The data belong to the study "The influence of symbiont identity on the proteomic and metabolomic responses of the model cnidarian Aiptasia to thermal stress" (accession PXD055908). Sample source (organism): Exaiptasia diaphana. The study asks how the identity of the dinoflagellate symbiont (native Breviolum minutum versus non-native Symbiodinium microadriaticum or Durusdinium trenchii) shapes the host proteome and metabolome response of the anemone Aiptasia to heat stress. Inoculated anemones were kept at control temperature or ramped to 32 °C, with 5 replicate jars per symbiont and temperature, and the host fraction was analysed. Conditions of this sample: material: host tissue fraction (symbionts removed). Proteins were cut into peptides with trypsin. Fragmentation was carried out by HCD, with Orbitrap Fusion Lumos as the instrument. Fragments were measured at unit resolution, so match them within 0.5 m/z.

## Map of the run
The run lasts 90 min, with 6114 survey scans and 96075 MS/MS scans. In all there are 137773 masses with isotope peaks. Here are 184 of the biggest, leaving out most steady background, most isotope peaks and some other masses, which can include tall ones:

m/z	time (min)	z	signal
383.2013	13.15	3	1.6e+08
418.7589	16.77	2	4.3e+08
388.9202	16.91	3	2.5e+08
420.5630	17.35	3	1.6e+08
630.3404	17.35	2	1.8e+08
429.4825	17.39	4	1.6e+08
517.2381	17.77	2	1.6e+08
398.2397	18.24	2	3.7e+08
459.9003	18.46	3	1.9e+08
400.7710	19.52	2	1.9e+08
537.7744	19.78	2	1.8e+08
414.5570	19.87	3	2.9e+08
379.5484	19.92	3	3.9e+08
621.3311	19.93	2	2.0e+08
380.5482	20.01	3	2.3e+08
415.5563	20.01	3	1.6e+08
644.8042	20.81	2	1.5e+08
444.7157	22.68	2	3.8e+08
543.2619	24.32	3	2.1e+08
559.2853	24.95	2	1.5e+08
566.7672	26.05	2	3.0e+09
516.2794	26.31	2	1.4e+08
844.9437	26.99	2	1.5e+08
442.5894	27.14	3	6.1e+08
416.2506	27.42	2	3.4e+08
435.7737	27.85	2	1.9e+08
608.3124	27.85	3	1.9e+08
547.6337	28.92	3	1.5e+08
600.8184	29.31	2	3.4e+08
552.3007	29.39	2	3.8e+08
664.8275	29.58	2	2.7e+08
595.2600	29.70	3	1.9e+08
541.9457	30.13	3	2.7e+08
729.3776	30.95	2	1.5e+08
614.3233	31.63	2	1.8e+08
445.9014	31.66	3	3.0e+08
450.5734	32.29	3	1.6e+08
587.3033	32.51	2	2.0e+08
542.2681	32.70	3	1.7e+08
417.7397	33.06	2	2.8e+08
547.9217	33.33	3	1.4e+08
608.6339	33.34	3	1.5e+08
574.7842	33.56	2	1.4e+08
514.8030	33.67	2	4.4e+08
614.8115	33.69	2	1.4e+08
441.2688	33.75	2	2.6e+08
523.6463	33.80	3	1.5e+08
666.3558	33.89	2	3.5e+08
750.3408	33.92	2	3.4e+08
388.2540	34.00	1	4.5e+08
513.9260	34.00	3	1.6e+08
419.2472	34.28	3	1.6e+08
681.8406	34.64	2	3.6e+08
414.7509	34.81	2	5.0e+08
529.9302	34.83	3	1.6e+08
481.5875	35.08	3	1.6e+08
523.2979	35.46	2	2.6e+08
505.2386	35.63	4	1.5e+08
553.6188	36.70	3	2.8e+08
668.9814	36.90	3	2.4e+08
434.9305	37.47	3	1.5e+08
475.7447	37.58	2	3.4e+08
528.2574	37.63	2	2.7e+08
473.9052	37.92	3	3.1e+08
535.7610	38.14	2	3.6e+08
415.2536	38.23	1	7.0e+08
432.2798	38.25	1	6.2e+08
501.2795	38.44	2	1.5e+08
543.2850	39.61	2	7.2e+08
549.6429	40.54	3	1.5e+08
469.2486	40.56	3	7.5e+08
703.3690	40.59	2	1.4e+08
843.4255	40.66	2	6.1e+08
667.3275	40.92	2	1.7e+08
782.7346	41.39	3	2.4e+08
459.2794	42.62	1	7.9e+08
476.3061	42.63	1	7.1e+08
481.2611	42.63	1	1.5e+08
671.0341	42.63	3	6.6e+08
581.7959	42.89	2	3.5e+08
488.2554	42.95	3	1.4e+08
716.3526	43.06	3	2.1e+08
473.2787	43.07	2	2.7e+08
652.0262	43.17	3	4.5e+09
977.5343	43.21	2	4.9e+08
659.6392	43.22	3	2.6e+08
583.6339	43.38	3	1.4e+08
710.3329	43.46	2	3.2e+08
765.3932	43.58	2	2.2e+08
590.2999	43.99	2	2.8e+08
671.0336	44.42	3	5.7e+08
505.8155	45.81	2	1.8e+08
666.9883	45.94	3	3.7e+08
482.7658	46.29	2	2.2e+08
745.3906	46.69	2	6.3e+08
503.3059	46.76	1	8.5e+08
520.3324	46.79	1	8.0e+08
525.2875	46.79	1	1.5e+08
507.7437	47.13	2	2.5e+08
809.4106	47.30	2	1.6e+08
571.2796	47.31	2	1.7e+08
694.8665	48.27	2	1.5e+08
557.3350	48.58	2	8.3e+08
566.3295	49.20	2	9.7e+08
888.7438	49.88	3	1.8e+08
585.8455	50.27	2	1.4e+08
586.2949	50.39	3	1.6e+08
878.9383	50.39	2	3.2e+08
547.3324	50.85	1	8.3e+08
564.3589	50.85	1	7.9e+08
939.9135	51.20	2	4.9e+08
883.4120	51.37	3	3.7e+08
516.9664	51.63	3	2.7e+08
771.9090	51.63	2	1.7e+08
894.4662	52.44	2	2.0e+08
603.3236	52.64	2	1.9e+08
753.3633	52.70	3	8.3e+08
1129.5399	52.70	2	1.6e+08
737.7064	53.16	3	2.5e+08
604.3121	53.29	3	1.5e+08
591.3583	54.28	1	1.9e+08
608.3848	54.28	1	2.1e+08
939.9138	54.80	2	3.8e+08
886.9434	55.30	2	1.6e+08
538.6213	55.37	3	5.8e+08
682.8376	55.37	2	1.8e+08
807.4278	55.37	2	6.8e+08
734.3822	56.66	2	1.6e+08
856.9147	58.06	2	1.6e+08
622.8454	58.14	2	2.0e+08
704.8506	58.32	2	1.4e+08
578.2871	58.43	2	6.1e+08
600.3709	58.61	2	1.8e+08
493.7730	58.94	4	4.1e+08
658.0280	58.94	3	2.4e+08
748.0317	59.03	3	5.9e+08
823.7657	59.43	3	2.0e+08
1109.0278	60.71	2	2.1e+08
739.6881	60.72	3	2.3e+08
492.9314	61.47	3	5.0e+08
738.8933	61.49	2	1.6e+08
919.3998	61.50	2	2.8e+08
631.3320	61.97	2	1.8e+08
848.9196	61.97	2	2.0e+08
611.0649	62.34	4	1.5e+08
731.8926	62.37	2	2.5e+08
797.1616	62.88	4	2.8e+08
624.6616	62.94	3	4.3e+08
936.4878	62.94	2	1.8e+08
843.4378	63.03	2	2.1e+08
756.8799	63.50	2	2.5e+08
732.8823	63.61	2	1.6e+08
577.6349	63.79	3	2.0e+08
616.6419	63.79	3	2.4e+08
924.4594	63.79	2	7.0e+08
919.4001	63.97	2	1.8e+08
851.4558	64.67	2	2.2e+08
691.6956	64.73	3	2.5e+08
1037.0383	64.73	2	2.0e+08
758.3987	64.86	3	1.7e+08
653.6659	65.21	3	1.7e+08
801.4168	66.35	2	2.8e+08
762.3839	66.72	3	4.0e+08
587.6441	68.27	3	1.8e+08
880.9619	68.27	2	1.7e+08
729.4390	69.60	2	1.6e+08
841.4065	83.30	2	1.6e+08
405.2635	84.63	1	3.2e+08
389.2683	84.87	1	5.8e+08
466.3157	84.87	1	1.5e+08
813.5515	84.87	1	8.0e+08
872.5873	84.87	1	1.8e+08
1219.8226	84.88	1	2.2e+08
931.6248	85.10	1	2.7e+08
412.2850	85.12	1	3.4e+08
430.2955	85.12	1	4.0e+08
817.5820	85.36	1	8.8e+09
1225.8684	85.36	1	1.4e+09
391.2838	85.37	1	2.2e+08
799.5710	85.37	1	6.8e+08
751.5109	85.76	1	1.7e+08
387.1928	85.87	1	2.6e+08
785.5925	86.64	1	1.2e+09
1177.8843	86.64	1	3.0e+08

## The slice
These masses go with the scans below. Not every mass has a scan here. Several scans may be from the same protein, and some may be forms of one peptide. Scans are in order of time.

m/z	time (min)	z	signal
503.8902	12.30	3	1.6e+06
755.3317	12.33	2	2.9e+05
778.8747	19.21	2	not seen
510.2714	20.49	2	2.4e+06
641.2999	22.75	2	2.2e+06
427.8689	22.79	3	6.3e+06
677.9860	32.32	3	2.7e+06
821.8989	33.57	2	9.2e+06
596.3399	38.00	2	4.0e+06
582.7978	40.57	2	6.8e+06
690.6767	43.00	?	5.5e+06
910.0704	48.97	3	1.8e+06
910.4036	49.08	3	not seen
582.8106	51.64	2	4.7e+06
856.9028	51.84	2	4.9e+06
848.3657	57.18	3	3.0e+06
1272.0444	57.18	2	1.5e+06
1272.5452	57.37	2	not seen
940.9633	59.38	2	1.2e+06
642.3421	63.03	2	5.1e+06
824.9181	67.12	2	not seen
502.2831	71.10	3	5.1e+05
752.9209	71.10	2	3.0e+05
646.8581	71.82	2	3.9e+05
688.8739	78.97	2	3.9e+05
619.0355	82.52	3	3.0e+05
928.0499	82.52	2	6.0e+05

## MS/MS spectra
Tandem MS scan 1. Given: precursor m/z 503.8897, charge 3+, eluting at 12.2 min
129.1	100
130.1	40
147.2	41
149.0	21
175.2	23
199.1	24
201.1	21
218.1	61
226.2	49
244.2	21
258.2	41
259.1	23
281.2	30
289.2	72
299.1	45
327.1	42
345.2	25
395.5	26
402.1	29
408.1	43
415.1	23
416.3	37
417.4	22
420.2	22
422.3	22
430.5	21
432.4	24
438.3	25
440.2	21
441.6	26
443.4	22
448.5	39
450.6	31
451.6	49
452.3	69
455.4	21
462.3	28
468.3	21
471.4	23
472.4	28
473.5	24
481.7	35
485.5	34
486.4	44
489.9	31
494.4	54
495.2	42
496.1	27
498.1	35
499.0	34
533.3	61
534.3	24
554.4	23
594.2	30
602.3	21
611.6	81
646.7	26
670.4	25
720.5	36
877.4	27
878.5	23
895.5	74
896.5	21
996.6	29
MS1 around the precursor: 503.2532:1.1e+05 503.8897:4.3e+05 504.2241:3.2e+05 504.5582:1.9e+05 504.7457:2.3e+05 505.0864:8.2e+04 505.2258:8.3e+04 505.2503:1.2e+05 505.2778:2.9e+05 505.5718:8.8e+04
Identified fragments: {"y1": 147.2, "y4": 533.3, "y5": 670.4, "y7": 895.5, "y7^2": 448.5, "y8": 996.6, "y10^2": 611.6, "y10^3": 408.1, "y11^2": 646.7, "y12^3": 450.6, "b2": 218.1, "b3": 289.2, "y1-H2O": 129.1, "y7-H2O": 877.4, "y10-H2O^2": 602.3, "parent-H2O^3": 498.1, "y4 M+1": 534.3, "y7 M+1": 896.5}
Rank 1: C[Carbamidomethyl]GAPQTPQHPC[Carbamidomethyl]EK (almost certain)

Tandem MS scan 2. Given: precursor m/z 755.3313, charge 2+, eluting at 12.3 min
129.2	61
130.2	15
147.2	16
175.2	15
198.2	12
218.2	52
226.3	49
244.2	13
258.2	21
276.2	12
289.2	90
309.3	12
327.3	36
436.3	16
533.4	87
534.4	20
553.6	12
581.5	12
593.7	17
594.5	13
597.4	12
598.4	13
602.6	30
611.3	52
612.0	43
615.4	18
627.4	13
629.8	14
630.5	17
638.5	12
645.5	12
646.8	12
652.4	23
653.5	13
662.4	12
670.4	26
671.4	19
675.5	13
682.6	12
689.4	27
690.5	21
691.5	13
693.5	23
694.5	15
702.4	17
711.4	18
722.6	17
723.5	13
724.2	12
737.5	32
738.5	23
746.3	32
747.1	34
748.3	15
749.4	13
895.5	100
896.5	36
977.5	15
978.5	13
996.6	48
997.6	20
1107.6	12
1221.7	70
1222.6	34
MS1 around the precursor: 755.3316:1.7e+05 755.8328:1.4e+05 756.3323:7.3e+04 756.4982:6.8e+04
The same neutral mass as scan 1, at another charge and at about the same time. Recurring here: that scan's b3, y1, y4, y5, y7, y8, y10^2 and y11^2.
Identified fragments: {"y1": 147.2, "y2": 276.2, "y3": 436.3, "y4": 533.4, "y5": 670.4, "y7": 895.5, "y8": 996.6, "y10": 1221.7, "y10^2": 611.3, "y11^2": 646.8, "y12^2": 675.5, "b2": 218.2, "b3": 289.2, "b6": 615.4, "b9": 977.5, "b12^2": 682.6, "y1-H2O": 129.2, "y2-H2O": 258.2, "y5-H2O": 652.4, "y9-NH3": 1107.6, "b6-H2O": 597.4, "b6-NH3": 598.4, "parent-H2O^2": 746.3, "y4 M+1": 534.4, "y5-H2O M+1": 653.5, "y7 M+1": 896.5, "y8 M+1": 997.6, "y10 M+1": 1222.6}
Rank 1: C[Carbamidomethyl]GAPQTPQHPC[Carbamidomethyl]EK (almost certain)

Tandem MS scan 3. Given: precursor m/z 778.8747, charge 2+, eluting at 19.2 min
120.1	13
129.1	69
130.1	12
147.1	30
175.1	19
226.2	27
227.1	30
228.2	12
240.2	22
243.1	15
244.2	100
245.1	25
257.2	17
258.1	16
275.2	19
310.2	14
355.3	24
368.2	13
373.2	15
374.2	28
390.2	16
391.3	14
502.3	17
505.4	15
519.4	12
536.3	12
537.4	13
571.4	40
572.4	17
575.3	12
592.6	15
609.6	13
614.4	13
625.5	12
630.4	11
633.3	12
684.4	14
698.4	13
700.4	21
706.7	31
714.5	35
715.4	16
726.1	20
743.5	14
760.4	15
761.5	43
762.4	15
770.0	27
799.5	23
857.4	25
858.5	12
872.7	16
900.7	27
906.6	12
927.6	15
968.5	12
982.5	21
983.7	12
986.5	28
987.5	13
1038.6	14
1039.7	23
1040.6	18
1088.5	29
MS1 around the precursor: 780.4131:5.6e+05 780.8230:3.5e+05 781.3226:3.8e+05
Identified fragments: {"y1": 147.1, "y2": 244.2, "y3": 373.2, "y5": 571.4, "y6": 700.4, "y7": 799.5, "y8": 927.6, "y10^2": 592.6, "y12^2": 714.5, "b1": 130.1, "b2": 245.1, "b3": 374.2, "b4": 502.3, "b5": 630.4, "b7": 857.4, "b8": 986.5, "y1-H2O": 129.1, "y2-H2O": 226.2, "y3-H2O": 355.3, "y9-NH3": 1038.6, "b2-H2O": 227.1, "b8-H2O": 968.5, "parent-H2O^2": 770.0, "y5 M+1": 572.4, "b7 M+1": 858.5, "b8 M+1": 987.5}
Rank 1: [Acetyl]-SDEQQKVEPTEPK (almost certain)

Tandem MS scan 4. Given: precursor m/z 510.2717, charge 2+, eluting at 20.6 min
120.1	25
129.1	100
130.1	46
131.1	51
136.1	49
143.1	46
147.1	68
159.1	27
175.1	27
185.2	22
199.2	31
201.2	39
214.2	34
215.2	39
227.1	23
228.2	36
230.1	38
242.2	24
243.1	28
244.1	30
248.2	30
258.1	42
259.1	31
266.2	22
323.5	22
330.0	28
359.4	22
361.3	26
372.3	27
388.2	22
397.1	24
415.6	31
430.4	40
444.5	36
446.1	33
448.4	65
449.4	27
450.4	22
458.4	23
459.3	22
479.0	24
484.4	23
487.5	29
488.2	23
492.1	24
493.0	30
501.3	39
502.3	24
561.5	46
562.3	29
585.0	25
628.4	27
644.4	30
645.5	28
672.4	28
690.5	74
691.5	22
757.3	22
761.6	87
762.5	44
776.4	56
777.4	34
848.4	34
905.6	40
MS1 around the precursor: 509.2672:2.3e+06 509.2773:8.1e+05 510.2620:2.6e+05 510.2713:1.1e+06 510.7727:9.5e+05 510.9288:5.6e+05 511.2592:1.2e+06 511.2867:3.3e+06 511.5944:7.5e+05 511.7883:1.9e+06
Identified fragments: {"y1": 147.1, "y2": 248.2, "y3": 361.3, "y4": 448.4, "y5": 561.5, "y6": 690.5, "y7": 761.6, "y8": 848.4, "y9": 905.6, "y1-H2O": 129.1, "y6-H2O": 672.4, "parent-H2O^2": 501.3, "y4 M+1": 449.4, "y6 M+1": 691.5, "y7 M+1": 762.5}
Rank 1: GGGSAEISLTK (almost certain)

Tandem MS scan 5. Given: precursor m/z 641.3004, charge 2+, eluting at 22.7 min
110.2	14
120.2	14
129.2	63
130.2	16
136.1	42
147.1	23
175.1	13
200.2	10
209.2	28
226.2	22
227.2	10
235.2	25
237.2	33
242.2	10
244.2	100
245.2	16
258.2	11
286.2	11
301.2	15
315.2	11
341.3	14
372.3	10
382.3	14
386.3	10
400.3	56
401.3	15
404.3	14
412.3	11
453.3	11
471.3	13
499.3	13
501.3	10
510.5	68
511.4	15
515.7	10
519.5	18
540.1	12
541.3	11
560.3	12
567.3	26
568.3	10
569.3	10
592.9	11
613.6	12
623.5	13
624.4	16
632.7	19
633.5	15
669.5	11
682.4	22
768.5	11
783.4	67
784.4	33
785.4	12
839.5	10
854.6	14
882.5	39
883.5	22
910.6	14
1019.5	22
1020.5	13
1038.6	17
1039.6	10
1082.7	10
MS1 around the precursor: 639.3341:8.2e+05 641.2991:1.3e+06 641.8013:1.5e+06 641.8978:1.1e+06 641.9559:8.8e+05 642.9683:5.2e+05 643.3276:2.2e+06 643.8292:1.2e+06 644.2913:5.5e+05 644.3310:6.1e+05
Identified fragments: {"y1": 147.1, "y2": 244.2, "y3": 404.3, "y4": 567.3, "y5": 682.4, "y6": 783.4, "y7": 882.5, "y8": 1019.5, "y8^2": 510.5, "b3": 400.3, "b4": 499.3, "b8": 1038.6, "y1-H2O": 129.2, "y2-H2O": 226.2, "y3-H2O": 386.3, "b3-H2O": 382.3, "a2": 235.2, "a3": 372.3, "a4": 471.3, "imm H": 110.2, "b3 M+1": 401.3, "y4 M+1": 568.3, "y6 M+1": 784.4, "y7 M+1": 883.5, "b8 M+1": 1039.6}
Rank 1: YVHVTDYC[Carbamidomethyl]PK (almost certain)

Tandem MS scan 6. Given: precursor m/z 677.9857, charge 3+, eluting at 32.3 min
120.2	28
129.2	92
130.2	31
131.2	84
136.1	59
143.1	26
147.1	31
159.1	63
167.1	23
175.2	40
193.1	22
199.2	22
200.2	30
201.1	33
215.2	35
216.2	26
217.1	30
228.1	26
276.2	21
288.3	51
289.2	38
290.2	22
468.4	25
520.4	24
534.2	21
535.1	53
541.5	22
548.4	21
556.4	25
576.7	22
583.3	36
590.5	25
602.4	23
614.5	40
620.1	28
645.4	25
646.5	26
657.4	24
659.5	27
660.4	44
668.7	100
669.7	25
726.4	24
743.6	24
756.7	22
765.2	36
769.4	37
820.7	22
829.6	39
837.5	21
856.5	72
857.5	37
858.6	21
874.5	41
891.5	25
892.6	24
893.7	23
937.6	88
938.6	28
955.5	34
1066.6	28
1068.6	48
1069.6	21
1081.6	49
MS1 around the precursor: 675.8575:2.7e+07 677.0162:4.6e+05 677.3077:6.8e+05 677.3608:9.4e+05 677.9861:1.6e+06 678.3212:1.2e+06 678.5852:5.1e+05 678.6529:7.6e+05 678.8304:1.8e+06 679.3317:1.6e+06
Identified fragments: {"y1": 147.1, "y2": 276.2, "y5": 583.3, "y6": 769.4, "y7": 856.5, "y8": 955.5, "y9": 1068.6, "y9^2": 535.1, "y13^2": 765.2, "y14^2": 829.6, "y16^2": 937.6, "y1-H2O": 129.2, "b3-H2O": 228.1, "a2": 131.2, "y7 M+1": 857.5, "y9 M+1": 1069.6}
Rank 1: SASEEC[Carbamidomethyl]DGKLVSWGHLEK (almost certain)

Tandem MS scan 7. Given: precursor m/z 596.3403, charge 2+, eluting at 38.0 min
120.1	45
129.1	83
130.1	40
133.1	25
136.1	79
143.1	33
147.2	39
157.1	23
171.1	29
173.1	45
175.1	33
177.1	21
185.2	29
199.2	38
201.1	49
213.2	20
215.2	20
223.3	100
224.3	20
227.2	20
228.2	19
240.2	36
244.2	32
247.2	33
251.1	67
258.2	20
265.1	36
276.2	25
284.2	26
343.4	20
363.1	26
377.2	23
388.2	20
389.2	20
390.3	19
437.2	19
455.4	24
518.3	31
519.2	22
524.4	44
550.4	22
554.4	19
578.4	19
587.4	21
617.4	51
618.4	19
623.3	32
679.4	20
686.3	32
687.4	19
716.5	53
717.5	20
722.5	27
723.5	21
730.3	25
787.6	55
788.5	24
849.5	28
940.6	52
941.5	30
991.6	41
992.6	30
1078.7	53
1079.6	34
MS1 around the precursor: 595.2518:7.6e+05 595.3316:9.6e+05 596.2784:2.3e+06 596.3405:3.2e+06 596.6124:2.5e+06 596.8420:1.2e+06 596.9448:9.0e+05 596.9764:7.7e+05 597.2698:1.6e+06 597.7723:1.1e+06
Identified fragments: {"y1": 147.2, "y4": 390.3, "y5": 518.3, "y6": 617.4, "y7": 716.5, "y8": 787.6, "y10": 991.6, "y11": 1078.7, "b2": 201.1, "b3": 258.2, "y1-H2O": 129.1, "b3-H2O": 240.2, "b4-NH3": 388.2, "a2": 173.1, "a4": 377.2, "parent-H2O^2": 587.4, "imm F": 120.1, "y6 M+1": 618.4, "y7 M+1": 717.5, "y8 M+1": 788.5, "y10 M+1": 992.6, "y11 M+1": 1079.6}
Rank 1: ISGFAVVQATAK (almost certain)

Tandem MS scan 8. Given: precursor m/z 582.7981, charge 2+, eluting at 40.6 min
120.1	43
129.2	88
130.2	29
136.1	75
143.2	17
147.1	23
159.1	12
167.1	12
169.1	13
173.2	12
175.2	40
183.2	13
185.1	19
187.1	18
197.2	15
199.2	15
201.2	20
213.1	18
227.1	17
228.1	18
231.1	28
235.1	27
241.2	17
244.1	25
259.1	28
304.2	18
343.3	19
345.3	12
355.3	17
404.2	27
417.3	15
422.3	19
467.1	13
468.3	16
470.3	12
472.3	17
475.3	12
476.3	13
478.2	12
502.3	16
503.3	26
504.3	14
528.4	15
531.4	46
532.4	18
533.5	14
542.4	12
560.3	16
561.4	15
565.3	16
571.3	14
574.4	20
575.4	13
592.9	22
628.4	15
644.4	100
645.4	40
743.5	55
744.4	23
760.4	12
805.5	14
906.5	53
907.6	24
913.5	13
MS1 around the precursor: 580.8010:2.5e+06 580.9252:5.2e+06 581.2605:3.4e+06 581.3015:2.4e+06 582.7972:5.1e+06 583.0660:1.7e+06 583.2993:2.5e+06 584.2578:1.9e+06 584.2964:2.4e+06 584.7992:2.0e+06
Identified fragments: {"y1": 175.2, "y2": 304.2, "y3": 417.3, "y4": 531.4, "y5": 644.4, "y6": 743.5, "y7": 906.5, "b2": 259.1, "b3": 422.3, "b2-H2O": 241.2, "b3-H2O": 404.2, "b4-H2O": 503.3, "a2": 231.1, "imm Y": 136.1, "y4 M+1": 532.4, "y5 M+1": 645.4, "y6 M+1": 744.4, "y7 M+1": 907.6}
Rank 1: EEYVLNIER (almost certain)

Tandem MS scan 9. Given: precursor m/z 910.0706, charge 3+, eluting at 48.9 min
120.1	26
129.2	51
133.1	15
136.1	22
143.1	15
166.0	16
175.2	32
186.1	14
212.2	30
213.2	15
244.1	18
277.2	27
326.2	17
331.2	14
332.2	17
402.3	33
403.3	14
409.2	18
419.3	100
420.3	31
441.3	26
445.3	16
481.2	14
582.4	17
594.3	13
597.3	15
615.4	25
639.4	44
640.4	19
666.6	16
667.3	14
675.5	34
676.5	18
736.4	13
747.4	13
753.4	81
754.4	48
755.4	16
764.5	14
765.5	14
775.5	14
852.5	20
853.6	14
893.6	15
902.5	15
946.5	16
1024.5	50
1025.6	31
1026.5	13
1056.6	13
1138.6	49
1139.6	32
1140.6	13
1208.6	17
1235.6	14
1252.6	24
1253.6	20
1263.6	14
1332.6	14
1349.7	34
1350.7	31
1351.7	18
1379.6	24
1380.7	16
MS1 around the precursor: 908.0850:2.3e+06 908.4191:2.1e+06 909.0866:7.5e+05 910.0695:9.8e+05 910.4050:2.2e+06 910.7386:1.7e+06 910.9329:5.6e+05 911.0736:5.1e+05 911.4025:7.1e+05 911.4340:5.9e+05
Identified fragments: {"y1": 175.2, "y3": 419.3, "y4": 582.4, "y5": 639.4, "y6": 753.4, "y7": 852.5, "y9": 1024.5, "y10": 1138.6, "y11": 1252.6, "y12": 1349.7, "y12^2": 675.5, "b2": 186.1, "b3^2": 143.1, "b4": 445.3, "b6": 615.4, "b7": 775.5, "b9": 946.5, "b11": 1208.6, "b13": 1379.6, "y3-NH3": 402.3, "y6-NH3": 736.4, "y11-NH3": 1235.6, "y12-NH3": 1332.6, "b6-H2O": 597.3, "a7": 747.4, "imm F": 120.1, "imm Y": 136.1, "y3 M+1": 420.3, "y5 M+1": 640.4, "y6 M+1": 754.4, "y7 M+1": 853.6, "y9 M+1": 1025.6, "y10 M+1": 1139.6, "y11 M+1": 1253.6, "y12 M+1": 1350.7, "b13 M+1": 1380.7}
Rank 1: GKVC[Carbamidomethyl]GLC[Carbamidomethyl]GNFDGNPNNDGVNGYPFR (almost certain)

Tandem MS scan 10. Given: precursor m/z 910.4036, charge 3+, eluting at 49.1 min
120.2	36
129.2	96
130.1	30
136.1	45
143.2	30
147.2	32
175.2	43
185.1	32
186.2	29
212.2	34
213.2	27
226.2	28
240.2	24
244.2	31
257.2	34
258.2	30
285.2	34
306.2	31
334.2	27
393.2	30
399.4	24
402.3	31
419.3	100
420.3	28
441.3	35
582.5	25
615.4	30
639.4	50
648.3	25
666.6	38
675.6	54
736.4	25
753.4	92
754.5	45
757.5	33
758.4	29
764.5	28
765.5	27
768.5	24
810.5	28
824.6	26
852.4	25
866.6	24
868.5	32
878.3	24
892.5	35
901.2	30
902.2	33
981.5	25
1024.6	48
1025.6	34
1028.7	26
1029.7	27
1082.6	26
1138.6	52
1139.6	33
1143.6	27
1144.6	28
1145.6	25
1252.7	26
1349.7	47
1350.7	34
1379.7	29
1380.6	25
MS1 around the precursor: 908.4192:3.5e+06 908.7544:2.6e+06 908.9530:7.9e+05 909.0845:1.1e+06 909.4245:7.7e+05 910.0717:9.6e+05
Identified fragments: {"y1": 175.2, "y3": 419.3, "y4": 582.5, "y5": 639.4, "y6": 753.4, "y7": 852.4, "y9": 1024.6, "y10": 1138.6, "y11": 1252.7, "y12": 1349.7, "y12^2": 675.6, "b3": 285.2, "b3^2": 143.2, "b6": 615.4, "b13": 1379.7, "y6-NH3": 736.4, "a3": 257.2, "imm F": 120.2, "imm Y": 136.1, "y3 M+1": 420.3, "y6 M+1": 754.5, "y9 M+1": 1025.6, "y10 M+1": 1139.6, "y12 M+1": 1350.7, "b13 M+1": 1380.6}
Rank 1: GKVC[Carbamidomethyl]GLC[Carbamidomethyl]GNFDGNPNNDGVNGYPFR picked at isotope +1 (highly likely)

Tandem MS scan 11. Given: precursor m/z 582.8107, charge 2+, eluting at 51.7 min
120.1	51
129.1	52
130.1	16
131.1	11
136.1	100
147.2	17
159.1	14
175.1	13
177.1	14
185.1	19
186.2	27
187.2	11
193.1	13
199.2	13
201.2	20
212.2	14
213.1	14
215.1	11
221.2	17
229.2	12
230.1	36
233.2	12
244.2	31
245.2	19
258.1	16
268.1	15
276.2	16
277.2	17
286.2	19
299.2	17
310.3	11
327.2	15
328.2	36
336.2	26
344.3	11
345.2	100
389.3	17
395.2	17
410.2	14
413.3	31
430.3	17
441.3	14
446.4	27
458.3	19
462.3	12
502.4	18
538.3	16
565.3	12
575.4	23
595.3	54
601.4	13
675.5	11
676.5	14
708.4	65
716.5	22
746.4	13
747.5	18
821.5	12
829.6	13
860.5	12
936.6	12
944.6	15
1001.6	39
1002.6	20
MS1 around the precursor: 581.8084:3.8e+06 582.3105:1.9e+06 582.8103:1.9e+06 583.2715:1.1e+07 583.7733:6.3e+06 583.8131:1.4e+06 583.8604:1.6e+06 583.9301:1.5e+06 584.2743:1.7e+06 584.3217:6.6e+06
Identified fragments: {"y1": 147.2, "y2": 276.2, "y3": 389.3, "y4": 502.4, "y5": 601.4, "y6": 716.5, "y7": 829.6, "y8": 944.6, "y9": 1001.6, "b2": 221.2, "b3": 336.2, "y1-H2O": 129.1, "y2-H2O": 258.1, "a2": 193.1, "y9 M+1": 1002.6}
Rank 1: YGDLDVLIEK (almost certain)

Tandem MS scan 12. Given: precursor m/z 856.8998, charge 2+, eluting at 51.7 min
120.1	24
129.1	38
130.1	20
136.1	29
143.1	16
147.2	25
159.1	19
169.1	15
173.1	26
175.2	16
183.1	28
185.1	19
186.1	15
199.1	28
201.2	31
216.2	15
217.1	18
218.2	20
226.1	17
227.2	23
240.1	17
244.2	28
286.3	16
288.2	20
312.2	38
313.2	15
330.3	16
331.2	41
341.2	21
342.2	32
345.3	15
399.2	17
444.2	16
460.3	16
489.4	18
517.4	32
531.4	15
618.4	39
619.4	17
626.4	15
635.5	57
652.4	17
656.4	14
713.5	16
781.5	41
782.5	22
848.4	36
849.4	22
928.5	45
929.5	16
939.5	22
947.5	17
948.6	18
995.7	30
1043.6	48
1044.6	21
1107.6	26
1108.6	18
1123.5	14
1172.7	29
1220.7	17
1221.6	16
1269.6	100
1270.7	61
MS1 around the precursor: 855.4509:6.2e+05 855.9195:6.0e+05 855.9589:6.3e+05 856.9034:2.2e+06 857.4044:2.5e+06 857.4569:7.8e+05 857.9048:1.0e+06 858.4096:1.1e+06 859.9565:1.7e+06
Identified fragments: {"y1": 147.2, "y2": 218.2, "y3": 331.2, "y4": 460.3, "y5": 517.4, "y6": 618.4, "y7": 781.5, "y8": 928.5, "y9": 1043.6, "y10": 1172.7, "y11": 1269.6, "y11^2": 635.5, "b2": 201.2, "b3": 330.3, "b4": 444.2, "y1-H2O": 129.1, "b2-H2O": 183.1, "b3-H2O": 312.2, "b6-H2O": 652.4, "a2": 173.1, "parent-H2O^2": 848.4, "imm F": 120.1, "imm Y": 136.1, "y6 M+1": 619.4, "y7 M+1": 782.5, "y8 M+1": 929.5, "y9 M+1": 1044.6, "y11 M+1": 1270.7}
Rank 1: ISENPEDFYTGELAK (almost certain)

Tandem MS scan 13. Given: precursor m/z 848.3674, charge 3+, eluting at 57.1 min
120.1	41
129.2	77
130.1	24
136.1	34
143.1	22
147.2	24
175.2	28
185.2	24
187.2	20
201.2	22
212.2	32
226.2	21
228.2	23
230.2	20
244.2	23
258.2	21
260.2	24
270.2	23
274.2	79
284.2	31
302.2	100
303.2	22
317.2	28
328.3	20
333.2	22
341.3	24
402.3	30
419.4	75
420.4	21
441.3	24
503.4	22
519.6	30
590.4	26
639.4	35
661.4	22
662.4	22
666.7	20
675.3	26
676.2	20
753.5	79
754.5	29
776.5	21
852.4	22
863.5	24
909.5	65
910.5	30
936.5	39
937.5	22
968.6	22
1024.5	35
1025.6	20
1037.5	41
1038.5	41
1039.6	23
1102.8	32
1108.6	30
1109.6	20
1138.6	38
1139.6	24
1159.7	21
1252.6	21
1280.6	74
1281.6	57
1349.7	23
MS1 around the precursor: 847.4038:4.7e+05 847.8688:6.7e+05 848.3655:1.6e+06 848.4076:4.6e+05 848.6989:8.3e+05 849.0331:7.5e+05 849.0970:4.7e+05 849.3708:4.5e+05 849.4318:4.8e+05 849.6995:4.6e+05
Relative to scan 9, this peptide measures about 185.11 Da lighter. The peaks in common include scan 9's y5, y6, y7, y9, y10, y11, y12 and y12^2. Moved by the same mass: scan 9's b4 to 260.2 (b2 here), b7 to 590.4 (b5 here).
Identified fragments: {"y1": 175.2, "y3": 419.4, "y5": 639.4, "y6": 753.5, "y7": 852.4, "y8": 909.5, "y9": 1024.5, "y10": 1138.6, "y11": 1252.6, "y12": 1349.7, "y12^2": 675.3, "b2": 260.2, "b3": 317.2, "b5": 590.4, "y18-H2O^2": 968.6, "b21-H2O^2": 1102.8, "y3-NH3 or a4": 402.3, "imm F": 120.1, "imm Y": 136.1, "y3 M+1": 420.4, "y6 M+1": 754.5, "y8 M+1": 910.5, "y9 M+1": 1025.6, "y10 M+1": 1139.6}
Rank 1: VC[Carbamidomethyl]GLC[Carbamidomethyl]GNFDGNPNNDGVNGYPFR (almost certain)

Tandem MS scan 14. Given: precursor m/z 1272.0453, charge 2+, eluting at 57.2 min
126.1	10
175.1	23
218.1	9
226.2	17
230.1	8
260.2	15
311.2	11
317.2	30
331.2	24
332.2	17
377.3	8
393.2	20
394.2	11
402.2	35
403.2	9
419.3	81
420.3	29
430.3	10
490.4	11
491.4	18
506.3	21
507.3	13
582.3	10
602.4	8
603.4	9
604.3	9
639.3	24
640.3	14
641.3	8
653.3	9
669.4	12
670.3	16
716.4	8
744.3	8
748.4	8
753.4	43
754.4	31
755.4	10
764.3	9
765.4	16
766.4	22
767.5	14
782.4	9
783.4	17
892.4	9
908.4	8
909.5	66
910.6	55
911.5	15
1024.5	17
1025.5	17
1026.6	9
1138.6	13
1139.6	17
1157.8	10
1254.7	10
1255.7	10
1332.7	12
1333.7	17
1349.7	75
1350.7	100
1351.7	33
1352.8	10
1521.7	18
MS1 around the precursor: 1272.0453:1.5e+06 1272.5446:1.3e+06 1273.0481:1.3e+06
The same neutral mass as scan 13, at another charge and at about the same time. The peaks in common include that scan's y1, y3, y5, y6, y8, y9, y10 and y12.
Identified fragments: {"y1": 175.1, "y3": 419.3, "y4": 582.3, "y5": 639.3, "y6": 753.4, "y8": 909.5, "y9": 1024.5, "y10": 1138.6, "y12": 1349.7, "b2": 260.2, "b3": 317.2, "b4": 430.3, "b8": 908.4, "b7-NH3": 744.3, "a4 or y3-NH3": 402.2, "y8-NH3 or y16^2": 892.4, "y3 M+1": 420.3}
Rank 1: VC[Carbamidomethyl]GLC[Carbamidomethyl]GNFDGNPNNDGVNGYPFR (almost certain)

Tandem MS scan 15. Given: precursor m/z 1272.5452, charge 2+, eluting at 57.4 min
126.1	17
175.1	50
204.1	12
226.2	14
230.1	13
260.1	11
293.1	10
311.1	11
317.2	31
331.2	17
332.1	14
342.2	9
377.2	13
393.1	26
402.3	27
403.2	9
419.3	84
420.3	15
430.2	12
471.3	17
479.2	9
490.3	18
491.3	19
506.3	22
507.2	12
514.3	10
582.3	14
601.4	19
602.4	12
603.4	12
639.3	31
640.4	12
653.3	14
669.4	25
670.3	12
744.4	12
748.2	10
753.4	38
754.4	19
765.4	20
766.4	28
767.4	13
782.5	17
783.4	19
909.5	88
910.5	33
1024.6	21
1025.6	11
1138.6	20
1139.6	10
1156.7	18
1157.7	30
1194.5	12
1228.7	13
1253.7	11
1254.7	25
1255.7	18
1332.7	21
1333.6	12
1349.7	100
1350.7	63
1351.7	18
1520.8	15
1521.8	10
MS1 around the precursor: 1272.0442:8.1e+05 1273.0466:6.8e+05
Identified fragments: {"y1": 175.1, "y3": 419.3, "y4": 582.3, "y5": 639.3, "y6": 753.4, "y8": 909.5, "y9": 1024.6, "y10": 1138.6, "y12": 1349.7, "y14": 1520.8, "b2": 260.1, "b3": 317.2, "b4": 430.2, "b11": 1194.5, "y12-NH3": 1332.7, "b7-NH3": 744.4, "a4 or y3-NH3": 402.3, "y3 M+1": 420.3, "y5 M+1": 640.4, "y6 M+1": 754.4, "y8 M+1": 910.5, "y9 M+1": 1025.6, "y10 M+1": 1139.6, "y12-NH3 M+1": 1333.6, "y12 M+1": 1350.7, "y14 M+1": 1521.8}
Rank 1: VC[Carbamidomethyl]GLC[Carbamidomethyl]GNFDGNPNNDGVNGYPFR picked at isotope +1 (highly likely)

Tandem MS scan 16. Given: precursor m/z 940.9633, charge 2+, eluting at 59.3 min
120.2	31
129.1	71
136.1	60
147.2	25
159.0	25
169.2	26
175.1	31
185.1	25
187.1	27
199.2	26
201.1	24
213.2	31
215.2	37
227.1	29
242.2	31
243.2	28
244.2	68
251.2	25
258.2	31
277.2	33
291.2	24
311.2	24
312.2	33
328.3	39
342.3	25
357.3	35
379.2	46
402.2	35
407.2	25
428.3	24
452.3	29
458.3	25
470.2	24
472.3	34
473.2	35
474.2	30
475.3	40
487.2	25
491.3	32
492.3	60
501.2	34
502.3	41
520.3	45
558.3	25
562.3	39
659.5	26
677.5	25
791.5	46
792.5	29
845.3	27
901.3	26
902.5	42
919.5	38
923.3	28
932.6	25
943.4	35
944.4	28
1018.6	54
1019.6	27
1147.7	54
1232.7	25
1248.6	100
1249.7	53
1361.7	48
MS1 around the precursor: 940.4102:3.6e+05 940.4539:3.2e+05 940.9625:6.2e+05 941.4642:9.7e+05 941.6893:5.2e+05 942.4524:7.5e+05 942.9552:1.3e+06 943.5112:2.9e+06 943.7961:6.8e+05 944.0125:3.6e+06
Identified fragments: {"y1": 147.2, "y3": 291.2, "y5": 491.3, "y6": 562.3, "y7": 677.5, "y8": 791.5, "y9": 919.5, "y10": 1018.6, "y11": 1147.7, "y12": 1248.6, "y13": 1361.7, "b2": 129.1, "b3": 244.2, "b4": 407.2, "b5": 520.3, "y7-H2O": 659.5, "b3-NH3": 227.1, "b5-H2O": 502.3, "b8-H2O": 845.3, "a4": 379.2, "a5": 492.3, "imm Y": 136.1, "y8 M+1": 792.5, "y10 M+1": 1019.6, "y12 M+1": 1249.7}
Rank 1: GADYLITEVQNDASLGSK (almost certain)

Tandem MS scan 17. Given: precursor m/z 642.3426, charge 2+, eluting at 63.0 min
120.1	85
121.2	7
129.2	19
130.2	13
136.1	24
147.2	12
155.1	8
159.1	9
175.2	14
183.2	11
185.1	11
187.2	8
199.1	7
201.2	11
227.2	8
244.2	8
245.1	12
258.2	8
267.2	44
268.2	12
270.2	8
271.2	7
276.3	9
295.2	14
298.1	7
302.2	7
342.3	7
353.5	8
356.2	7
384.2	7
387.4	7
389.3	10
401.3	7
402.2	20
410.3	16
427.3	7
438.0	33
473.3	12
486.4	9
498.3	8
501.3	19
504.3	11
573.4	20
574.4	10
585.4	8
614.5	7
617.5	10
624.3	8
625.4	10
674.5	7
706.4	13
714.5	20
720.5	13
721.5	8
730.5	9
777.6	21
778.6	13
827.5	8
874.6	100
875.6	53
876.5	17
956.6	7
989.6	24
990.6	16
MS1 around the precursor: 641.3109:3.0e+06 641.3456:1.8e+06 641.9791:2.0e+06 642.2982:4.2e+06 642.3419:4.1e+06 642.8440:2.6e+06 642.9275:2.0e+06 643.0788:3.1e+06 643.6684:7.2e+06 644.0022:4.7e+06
Identified fragments: {"y1": 175.2, "y3": 387.4, "y4": 486.4, "y5": 573.4, "y6": 720.5, "y7": 777.6, "y7^2": 389.3, "y8": 874.6, "y8^2": 438.0, "y9": 989.6, "b2": 295.2, "b3": 410.3, "a2": 267.2, "y5 M+1": 574.4, "y6 M+1": 721.5, "y7 M+1": 778.6, "y8 M+1": 875.6, "y9 M+1": 990.6}
Rank 1: FFDPGFSVIVR (almost certain)

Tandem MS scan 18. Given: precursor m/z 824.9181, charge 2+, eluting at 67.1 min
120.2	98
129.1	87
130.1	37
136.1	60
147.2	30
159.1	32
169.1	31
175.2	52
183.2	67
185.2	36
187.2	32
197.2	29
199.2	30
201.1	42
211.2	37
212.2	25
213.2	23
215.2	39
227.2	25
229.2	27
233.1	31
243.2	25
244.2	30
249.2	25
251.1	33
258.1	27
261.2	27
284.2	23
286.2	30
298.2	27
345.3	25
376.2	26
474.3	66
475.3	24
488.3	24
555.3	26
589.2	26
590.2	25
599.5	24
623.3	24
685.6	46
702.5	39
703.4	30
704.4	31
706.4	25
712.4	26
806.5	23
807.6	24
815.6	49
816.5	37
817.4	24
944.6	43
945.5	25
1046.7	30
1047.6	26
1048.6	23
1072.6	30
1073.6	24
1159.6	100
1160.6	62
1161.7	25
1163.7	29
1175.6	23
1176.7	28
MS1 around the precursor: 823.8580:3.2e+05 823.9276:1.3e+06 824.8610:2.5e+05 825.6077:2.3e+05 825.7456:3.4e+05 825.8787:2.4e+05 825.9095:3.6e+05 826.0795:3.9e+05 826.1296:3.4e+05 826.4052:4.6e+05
Identified fragments: {"y1": 175.2, "y4": 474.3, "y5": 589.2, "y6": 702.5, "y8": 944.6, "y9": 1072.6, "y10": 1159.6, "y12^2": 685.6, "b3": 376.2, "b6": 704.4, "b2-H2O": 261.2, "a2": 251.1, "imm Y": 136.1, "y4 M+1": 475.3, "y8 M+1": 945.5, "y9 M+1": 1073.6, "y10 M+1": 1160.6}
Rank 1: DYPISQEIIDGLER picked at isotope +1 (almost certain)

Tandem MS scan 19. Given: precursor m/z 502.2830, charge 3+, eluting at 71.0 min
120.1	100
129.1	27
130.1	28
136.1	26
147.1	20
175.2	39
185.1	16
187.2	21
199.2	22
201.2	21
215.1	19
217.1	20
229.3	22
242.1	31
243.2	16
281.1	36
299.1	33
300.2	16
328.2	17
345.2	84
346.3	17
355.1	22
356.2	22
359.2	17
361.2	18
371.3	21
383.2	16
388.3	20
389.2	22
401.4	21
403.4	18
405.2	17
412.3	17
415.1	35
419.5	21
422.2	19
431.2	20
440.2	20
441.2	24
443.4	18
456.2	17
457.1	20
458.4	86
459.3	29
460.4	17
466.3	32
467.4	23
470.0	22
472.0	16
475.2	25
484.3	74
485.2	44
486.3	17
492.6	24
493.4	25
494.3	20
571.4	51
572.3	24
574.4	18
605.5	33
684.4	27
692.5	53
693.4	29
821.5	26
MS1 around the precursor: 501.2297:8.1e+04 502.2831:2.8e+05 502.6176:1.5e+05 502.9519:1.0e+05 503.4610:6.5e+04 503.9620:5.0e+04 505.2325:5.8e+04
Identified fragments: {"y1": 175.2, "y3": 345.2, "y4": 458.4, "y5": 605.5, "y6": 692.5, "y7": 821.5, "b5": 571.4, "b6": 684.4, "y3-NH3": 328.2, "b4-NH3": 441.2, "imm F": 120.1, "y4 M+1": 459.3, "b5 M+1": 572.3, "y6 M+1": 693.4}
Rank 1: KVDDLLESFLGIR (highly likely)

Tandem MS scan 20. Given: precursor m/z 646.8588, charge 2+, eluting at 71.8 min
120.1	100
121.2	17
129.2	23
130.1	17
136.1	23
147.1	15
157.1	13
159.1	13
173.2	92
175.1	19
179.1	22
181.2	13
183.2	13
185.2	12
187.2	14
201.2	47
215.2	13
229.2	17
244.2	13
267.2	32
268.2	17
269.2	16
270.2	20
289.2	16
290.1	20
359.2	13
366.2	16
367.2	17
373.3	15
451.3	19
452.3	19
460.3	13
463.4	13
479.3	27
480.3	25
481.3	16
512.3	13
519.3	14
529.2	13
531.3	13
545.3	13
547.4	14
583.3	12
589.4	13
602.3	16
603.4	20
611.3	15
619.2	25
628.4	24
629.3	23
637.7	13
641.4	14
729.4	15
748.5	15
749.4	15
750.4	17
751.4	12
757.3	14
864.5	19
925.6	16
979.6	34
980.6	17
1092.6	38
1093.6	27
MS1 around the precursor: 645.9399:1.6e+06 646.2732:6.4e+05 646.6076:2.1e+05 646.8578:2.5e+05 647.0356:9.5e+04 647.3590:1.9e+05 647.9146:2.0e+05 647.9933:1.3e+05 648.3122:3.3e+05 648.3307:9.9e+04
Identified fragments: {"y1": 147.1, "y3": 373.3, "y5": 603.4, "y6": 750.4, "y7": 864.5, "y8": 979.6, "y9": 1092.6, "b2": 201.2, "y1-H2O": 129.2, "b2-H2O": 183.2, "a2": 173.2, "imm F": 120.1, "y8 M+1": 980.6, "y9 M+1": 1093.6}
Rank 1: SILDNFTEILK (highly likely)

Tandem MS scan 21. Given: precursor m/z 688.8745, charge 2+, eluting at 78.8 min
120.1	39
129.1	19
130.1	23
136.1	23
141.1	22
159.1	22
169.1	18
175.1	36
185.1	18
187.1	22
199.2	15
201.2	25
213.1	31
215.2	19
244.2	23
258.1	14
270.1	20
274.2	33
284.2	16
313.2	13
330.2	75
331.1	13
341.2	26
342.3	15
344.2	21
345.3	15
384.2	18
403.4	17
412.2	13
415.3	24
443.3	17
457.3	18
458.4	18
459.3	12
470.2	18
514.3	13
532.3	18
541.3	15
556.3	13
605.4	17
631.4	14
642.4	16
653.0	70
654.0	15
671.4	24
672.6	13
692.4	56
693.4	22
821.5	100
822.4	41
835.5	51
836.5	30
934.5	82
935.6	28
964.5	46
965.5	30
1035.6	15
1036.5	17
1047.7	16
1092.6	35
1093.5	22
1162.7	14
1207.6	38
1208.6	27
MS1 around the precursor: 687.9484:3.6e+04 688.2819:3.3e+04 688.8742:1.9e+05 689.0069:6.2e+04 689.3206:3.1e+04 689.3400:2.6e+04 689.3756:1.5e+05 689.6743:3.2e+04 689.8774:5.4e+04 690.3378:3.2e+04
Compared with scan 19, the neutral mass is about 128.09 Da lighter. The peaks in common include that scan's y1, y3, y4, y5, y6 and y7. Shifted by that mass: that scan's b5 to 443.3 (b4 here), b6 to 556.3 (b5 here).
Identified fragments: {"y1": 175.1, "y3": 345.3, "y4": 458.4, "y5": 605.4, "y6": 692.4, "y7": 821.5, "y8": 934.5, "y9": 1047.7, "y10": 1162.7, "b2": 215.2, "b3": 330.2, "b4": 443.3, "b5": 556.3, "y2-H2O": 270.1, "a2": 187.1, "a4": 415.3, "imm F": 120.1, "y6 M+1": 693.4, "y7 M+1": 822.4, "y8 M+1": 935.6}
Rank 1: VDDLLESFLGIR (almost certain)

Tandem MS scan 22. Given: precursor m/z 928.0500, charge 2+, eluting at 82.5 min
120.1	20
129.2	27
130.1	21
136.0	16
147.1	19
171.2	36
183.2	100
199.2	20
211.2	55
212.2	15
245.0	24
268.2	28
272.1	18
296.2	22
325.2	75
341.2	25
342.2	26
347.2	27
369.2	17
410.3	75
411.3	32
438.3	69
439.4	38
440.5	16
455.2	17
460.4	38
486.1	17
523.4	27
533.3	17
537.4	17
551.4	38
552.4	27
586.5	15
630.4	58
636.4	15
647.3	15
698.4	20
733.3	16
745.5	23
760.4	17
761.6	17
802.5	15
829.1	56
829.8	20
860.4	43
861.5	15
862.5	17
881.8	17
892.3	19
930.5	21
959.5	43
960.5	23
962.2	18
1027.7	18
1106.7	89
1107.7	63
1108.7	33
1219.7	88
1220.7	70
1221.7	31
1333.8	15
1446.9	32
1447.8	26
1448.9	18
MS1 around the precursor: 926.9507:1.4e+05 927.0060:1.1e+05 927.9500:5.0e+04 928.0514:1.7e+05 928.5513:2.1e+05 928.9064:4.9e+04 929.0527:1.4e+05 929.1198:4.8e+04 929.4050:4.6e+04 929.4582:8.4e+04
Identified fragments: {"y1": 147.1, "y3": 347.2, "y4": 460.4, "y6": 630.4, "y7": 745.5, "y8": 860.4, "y9": 959.5, "y10": 1106.7, "y11": 1219.7, "y14": 1446.9, "y16^2": 829.1, "b2": 199.2, "b3": 296.2, "b6": 523.4, "b7": 636.4, "y1-H2O": 129.2, "a2": 171.2, "a3": 268.2, "a5": 438.3, "imm F": 120.1, "y8 M+1": 861.5, "y9 M+1": 960.5, "y10 M+1": 1107.7, "y11 M+1": 1220.7, "y14 M+1": 1447.8}
Rank 1: VVPLGGIIFVDDGLISLK (almost certain)

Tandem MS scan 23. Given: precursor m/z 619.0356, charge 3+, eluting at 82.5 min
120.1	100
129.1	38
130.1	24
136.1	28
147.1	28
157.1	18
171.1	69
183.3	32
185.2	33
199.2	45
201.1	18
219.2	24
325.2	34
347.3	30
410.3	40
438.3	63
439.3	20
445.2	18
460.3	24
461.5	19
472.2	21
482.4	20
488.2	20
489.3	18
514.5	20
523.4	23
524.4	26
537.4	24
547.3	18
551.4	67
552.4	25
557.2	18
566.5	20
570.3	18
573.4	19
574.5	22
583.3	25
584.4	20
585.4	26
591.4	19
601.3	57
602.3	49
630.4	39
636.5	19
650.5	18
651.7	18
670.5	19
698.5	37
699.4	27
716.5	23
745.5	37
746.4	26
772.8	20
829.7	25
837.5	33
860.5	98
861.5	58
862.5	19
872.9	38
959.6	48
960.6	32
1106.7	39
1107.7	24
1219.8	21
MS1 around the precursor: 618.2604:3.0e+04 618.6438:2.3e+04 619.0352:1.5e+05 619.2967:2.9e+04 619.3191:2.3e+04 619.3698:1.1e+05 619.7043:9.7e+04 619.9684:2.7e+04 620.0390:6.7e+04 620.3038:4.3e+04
The same neutral mass as scan 22, at another charge and at about the same time. The peaks in common include scan 22's y3, y4, y6, y7, y8, y9, y10 and y11.
Identified fragments: {"y1": 147.1, "y3": 347.3, "y4": 460.3, "y5": 573.4, "y6": 630.4, "y7": 745.5, "y8": 860.5, "y9": 959.6, "y10": 1106.7, "y11": 1219.8, "b2": 199.2, "b6": 523.4, "b7": 636.5, "b14^2": 698.5, "y1-H2O": 129.1, "a2": 171.1, "imm F": 120.1, "y8 M+1": 861.5, "y9 M+1": 960.6, "y10 M+1": 1107.7}
Rank 1: VVPLGGIIFVDDGLISLK (almost certain)

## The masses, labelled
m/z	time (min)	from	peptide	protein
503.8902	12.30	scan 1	C[Carbamidomethyl]GAPQTPQHPC[Carbamidomethyl]EK	VWFD domain-containing protein (A0A913YHY7)
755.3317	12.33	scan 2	C[Carbamidomethyl]GAPQTPQHPC[Carbamidomethyl]EK	VWFD domain-containing protein (A0A913YHY7)
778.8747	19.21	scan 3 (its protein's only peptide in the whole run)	[Acetyl]-SDEQQKVEPTEPK	Sialin (A0A913Y451) (rests on one peptide)
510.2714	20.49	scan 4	GGGSAEISLTK	Pyruvate kinase (A0A913XAE5)
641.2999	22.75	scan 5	YVHVTDYC[Carbamidomethyl]PK	VWFD domain-containing protein (A0A913YHY7)
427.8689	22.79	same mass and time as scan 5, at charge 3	YVHVTDYC[Carbamidomethyl]PK	VWFD domain-containing protein (A0A913YHY7)
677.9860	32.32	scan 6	SASEEC[Carbamidomethyl]DGKLVSWGHLEK	VWFD domain-containing protein (A0A913YHY7)
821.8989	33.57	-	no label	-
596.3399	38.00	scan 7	ISGFAVVQATAK	Uncharacterized protein (A0A913YFF4)
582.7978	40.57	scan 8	EEYVLNIER	Pyruvate kinase (A0A913XAE5)
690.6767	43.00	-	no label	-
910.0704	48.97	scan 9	GKVC[Carbamidomethyl]GLC[Carbamidomethyl]GNFDGNPNNDGVNGYPFR	VWFD domain-containing protein (A0A913YHY7)
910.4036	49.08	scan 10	GKVC[Carbamidomethyl]GLC[Carbamidomethyl]GNFDGNPNNDGVNGYPFR picked at isotope +1	VWFD domain-containing protein (A0A913YHY7)
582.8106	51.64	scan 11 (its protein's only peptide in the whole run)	YGDLDVLIEK	JmjC domain-containing protein (A0A913XC94) (rests on one peptide)
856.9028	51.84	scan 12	ISENPEDFYTGELAK	Uncharacterized protein (A0A913YFF4)
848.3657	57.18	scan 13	VC[Carbamidomethyl]GLC[Carbamidomethyl]GNFDGNPNNDGVNGYPFR	VWFD domain-containing protein (A0A913YHY7)
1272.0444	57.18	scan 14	VC[Carbamidomethyl]GLC[Carbamidomethyl]GNFDGNPNNDGVNGYPFR	VWFD domain-containing protein (A0A913YHY7)
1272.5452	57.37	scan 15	VC[Carbamidomethyl]GLC[Carbamidomethyl]GNFDGNPNNDGVNGYPFR picked at isotope +1	VWFD domain-containing protein (A0A913YHY7)
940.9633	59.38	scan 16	GADYLITEVQNDASLGSK	Pyruvate kinase (A0A913XAE5)
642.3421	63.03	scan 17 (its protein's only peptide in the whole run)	FFDPGFSVIVR	Uncharacterized protein (A0A913XP72) (rests on one peptide)
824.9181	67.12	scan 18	DYPISQEIIDGLER picked at isotope +1	Uncharacterized protein (A0A913YFF4)
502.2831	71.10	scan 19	KVDDLLESFLGIR	PDZ domain-containing protein (A0A913YCV7)
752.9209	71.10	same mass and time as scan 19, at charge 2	KVDDLLESFLGIR	PDZ domain-containing protein (A0A913YCV7)
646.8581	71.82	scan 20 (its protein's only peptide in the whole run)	SILDNFTEILK	Mediator of RNA polymerase II transcription subunit 22 (A0A913YA80) (rests on one peptide)
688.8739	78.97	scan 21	VDDLLESFLGIR	PDZ domain-containing protein (A0A913YCV7)
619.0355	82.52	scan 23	VVPLGGIIFVDDGLISLK	Pyruvate kinase (A0A913XAE5)
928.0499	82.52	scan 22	VVPLGGIIFVDDGLISLK	Pyruvate kinase (A0A913XAE5)

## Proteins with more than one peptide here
- Scans 1, 2, 5, 6, 9, 10, 13, 14 and 15: 5 peptides of VWFD domain-containing protein (A0A913YHY7). These scans cover residues 58-67, 166-190, 195-207 and 266-283 of its 341 residues.
- Scans 4, 8, 16, 22 and 23: 4 peptides of Pyruvate kinase (A0A913XAE5). These scans cover residues 8-16, 124-134, 165-182 and 187-204 of its 552 residues.
- Scans 7, 12 and 18: 3 peptides of Uncharacterized protein (A0A913YFF4). These scans cover residues 294-308, 590-603 and 611-622 of its 643 residues.
- Scans 19 and 21: 2 peptides of PDZ domain-containing protein (A0A913YCV7). These scans cover residues 327-339 of its 393 residues.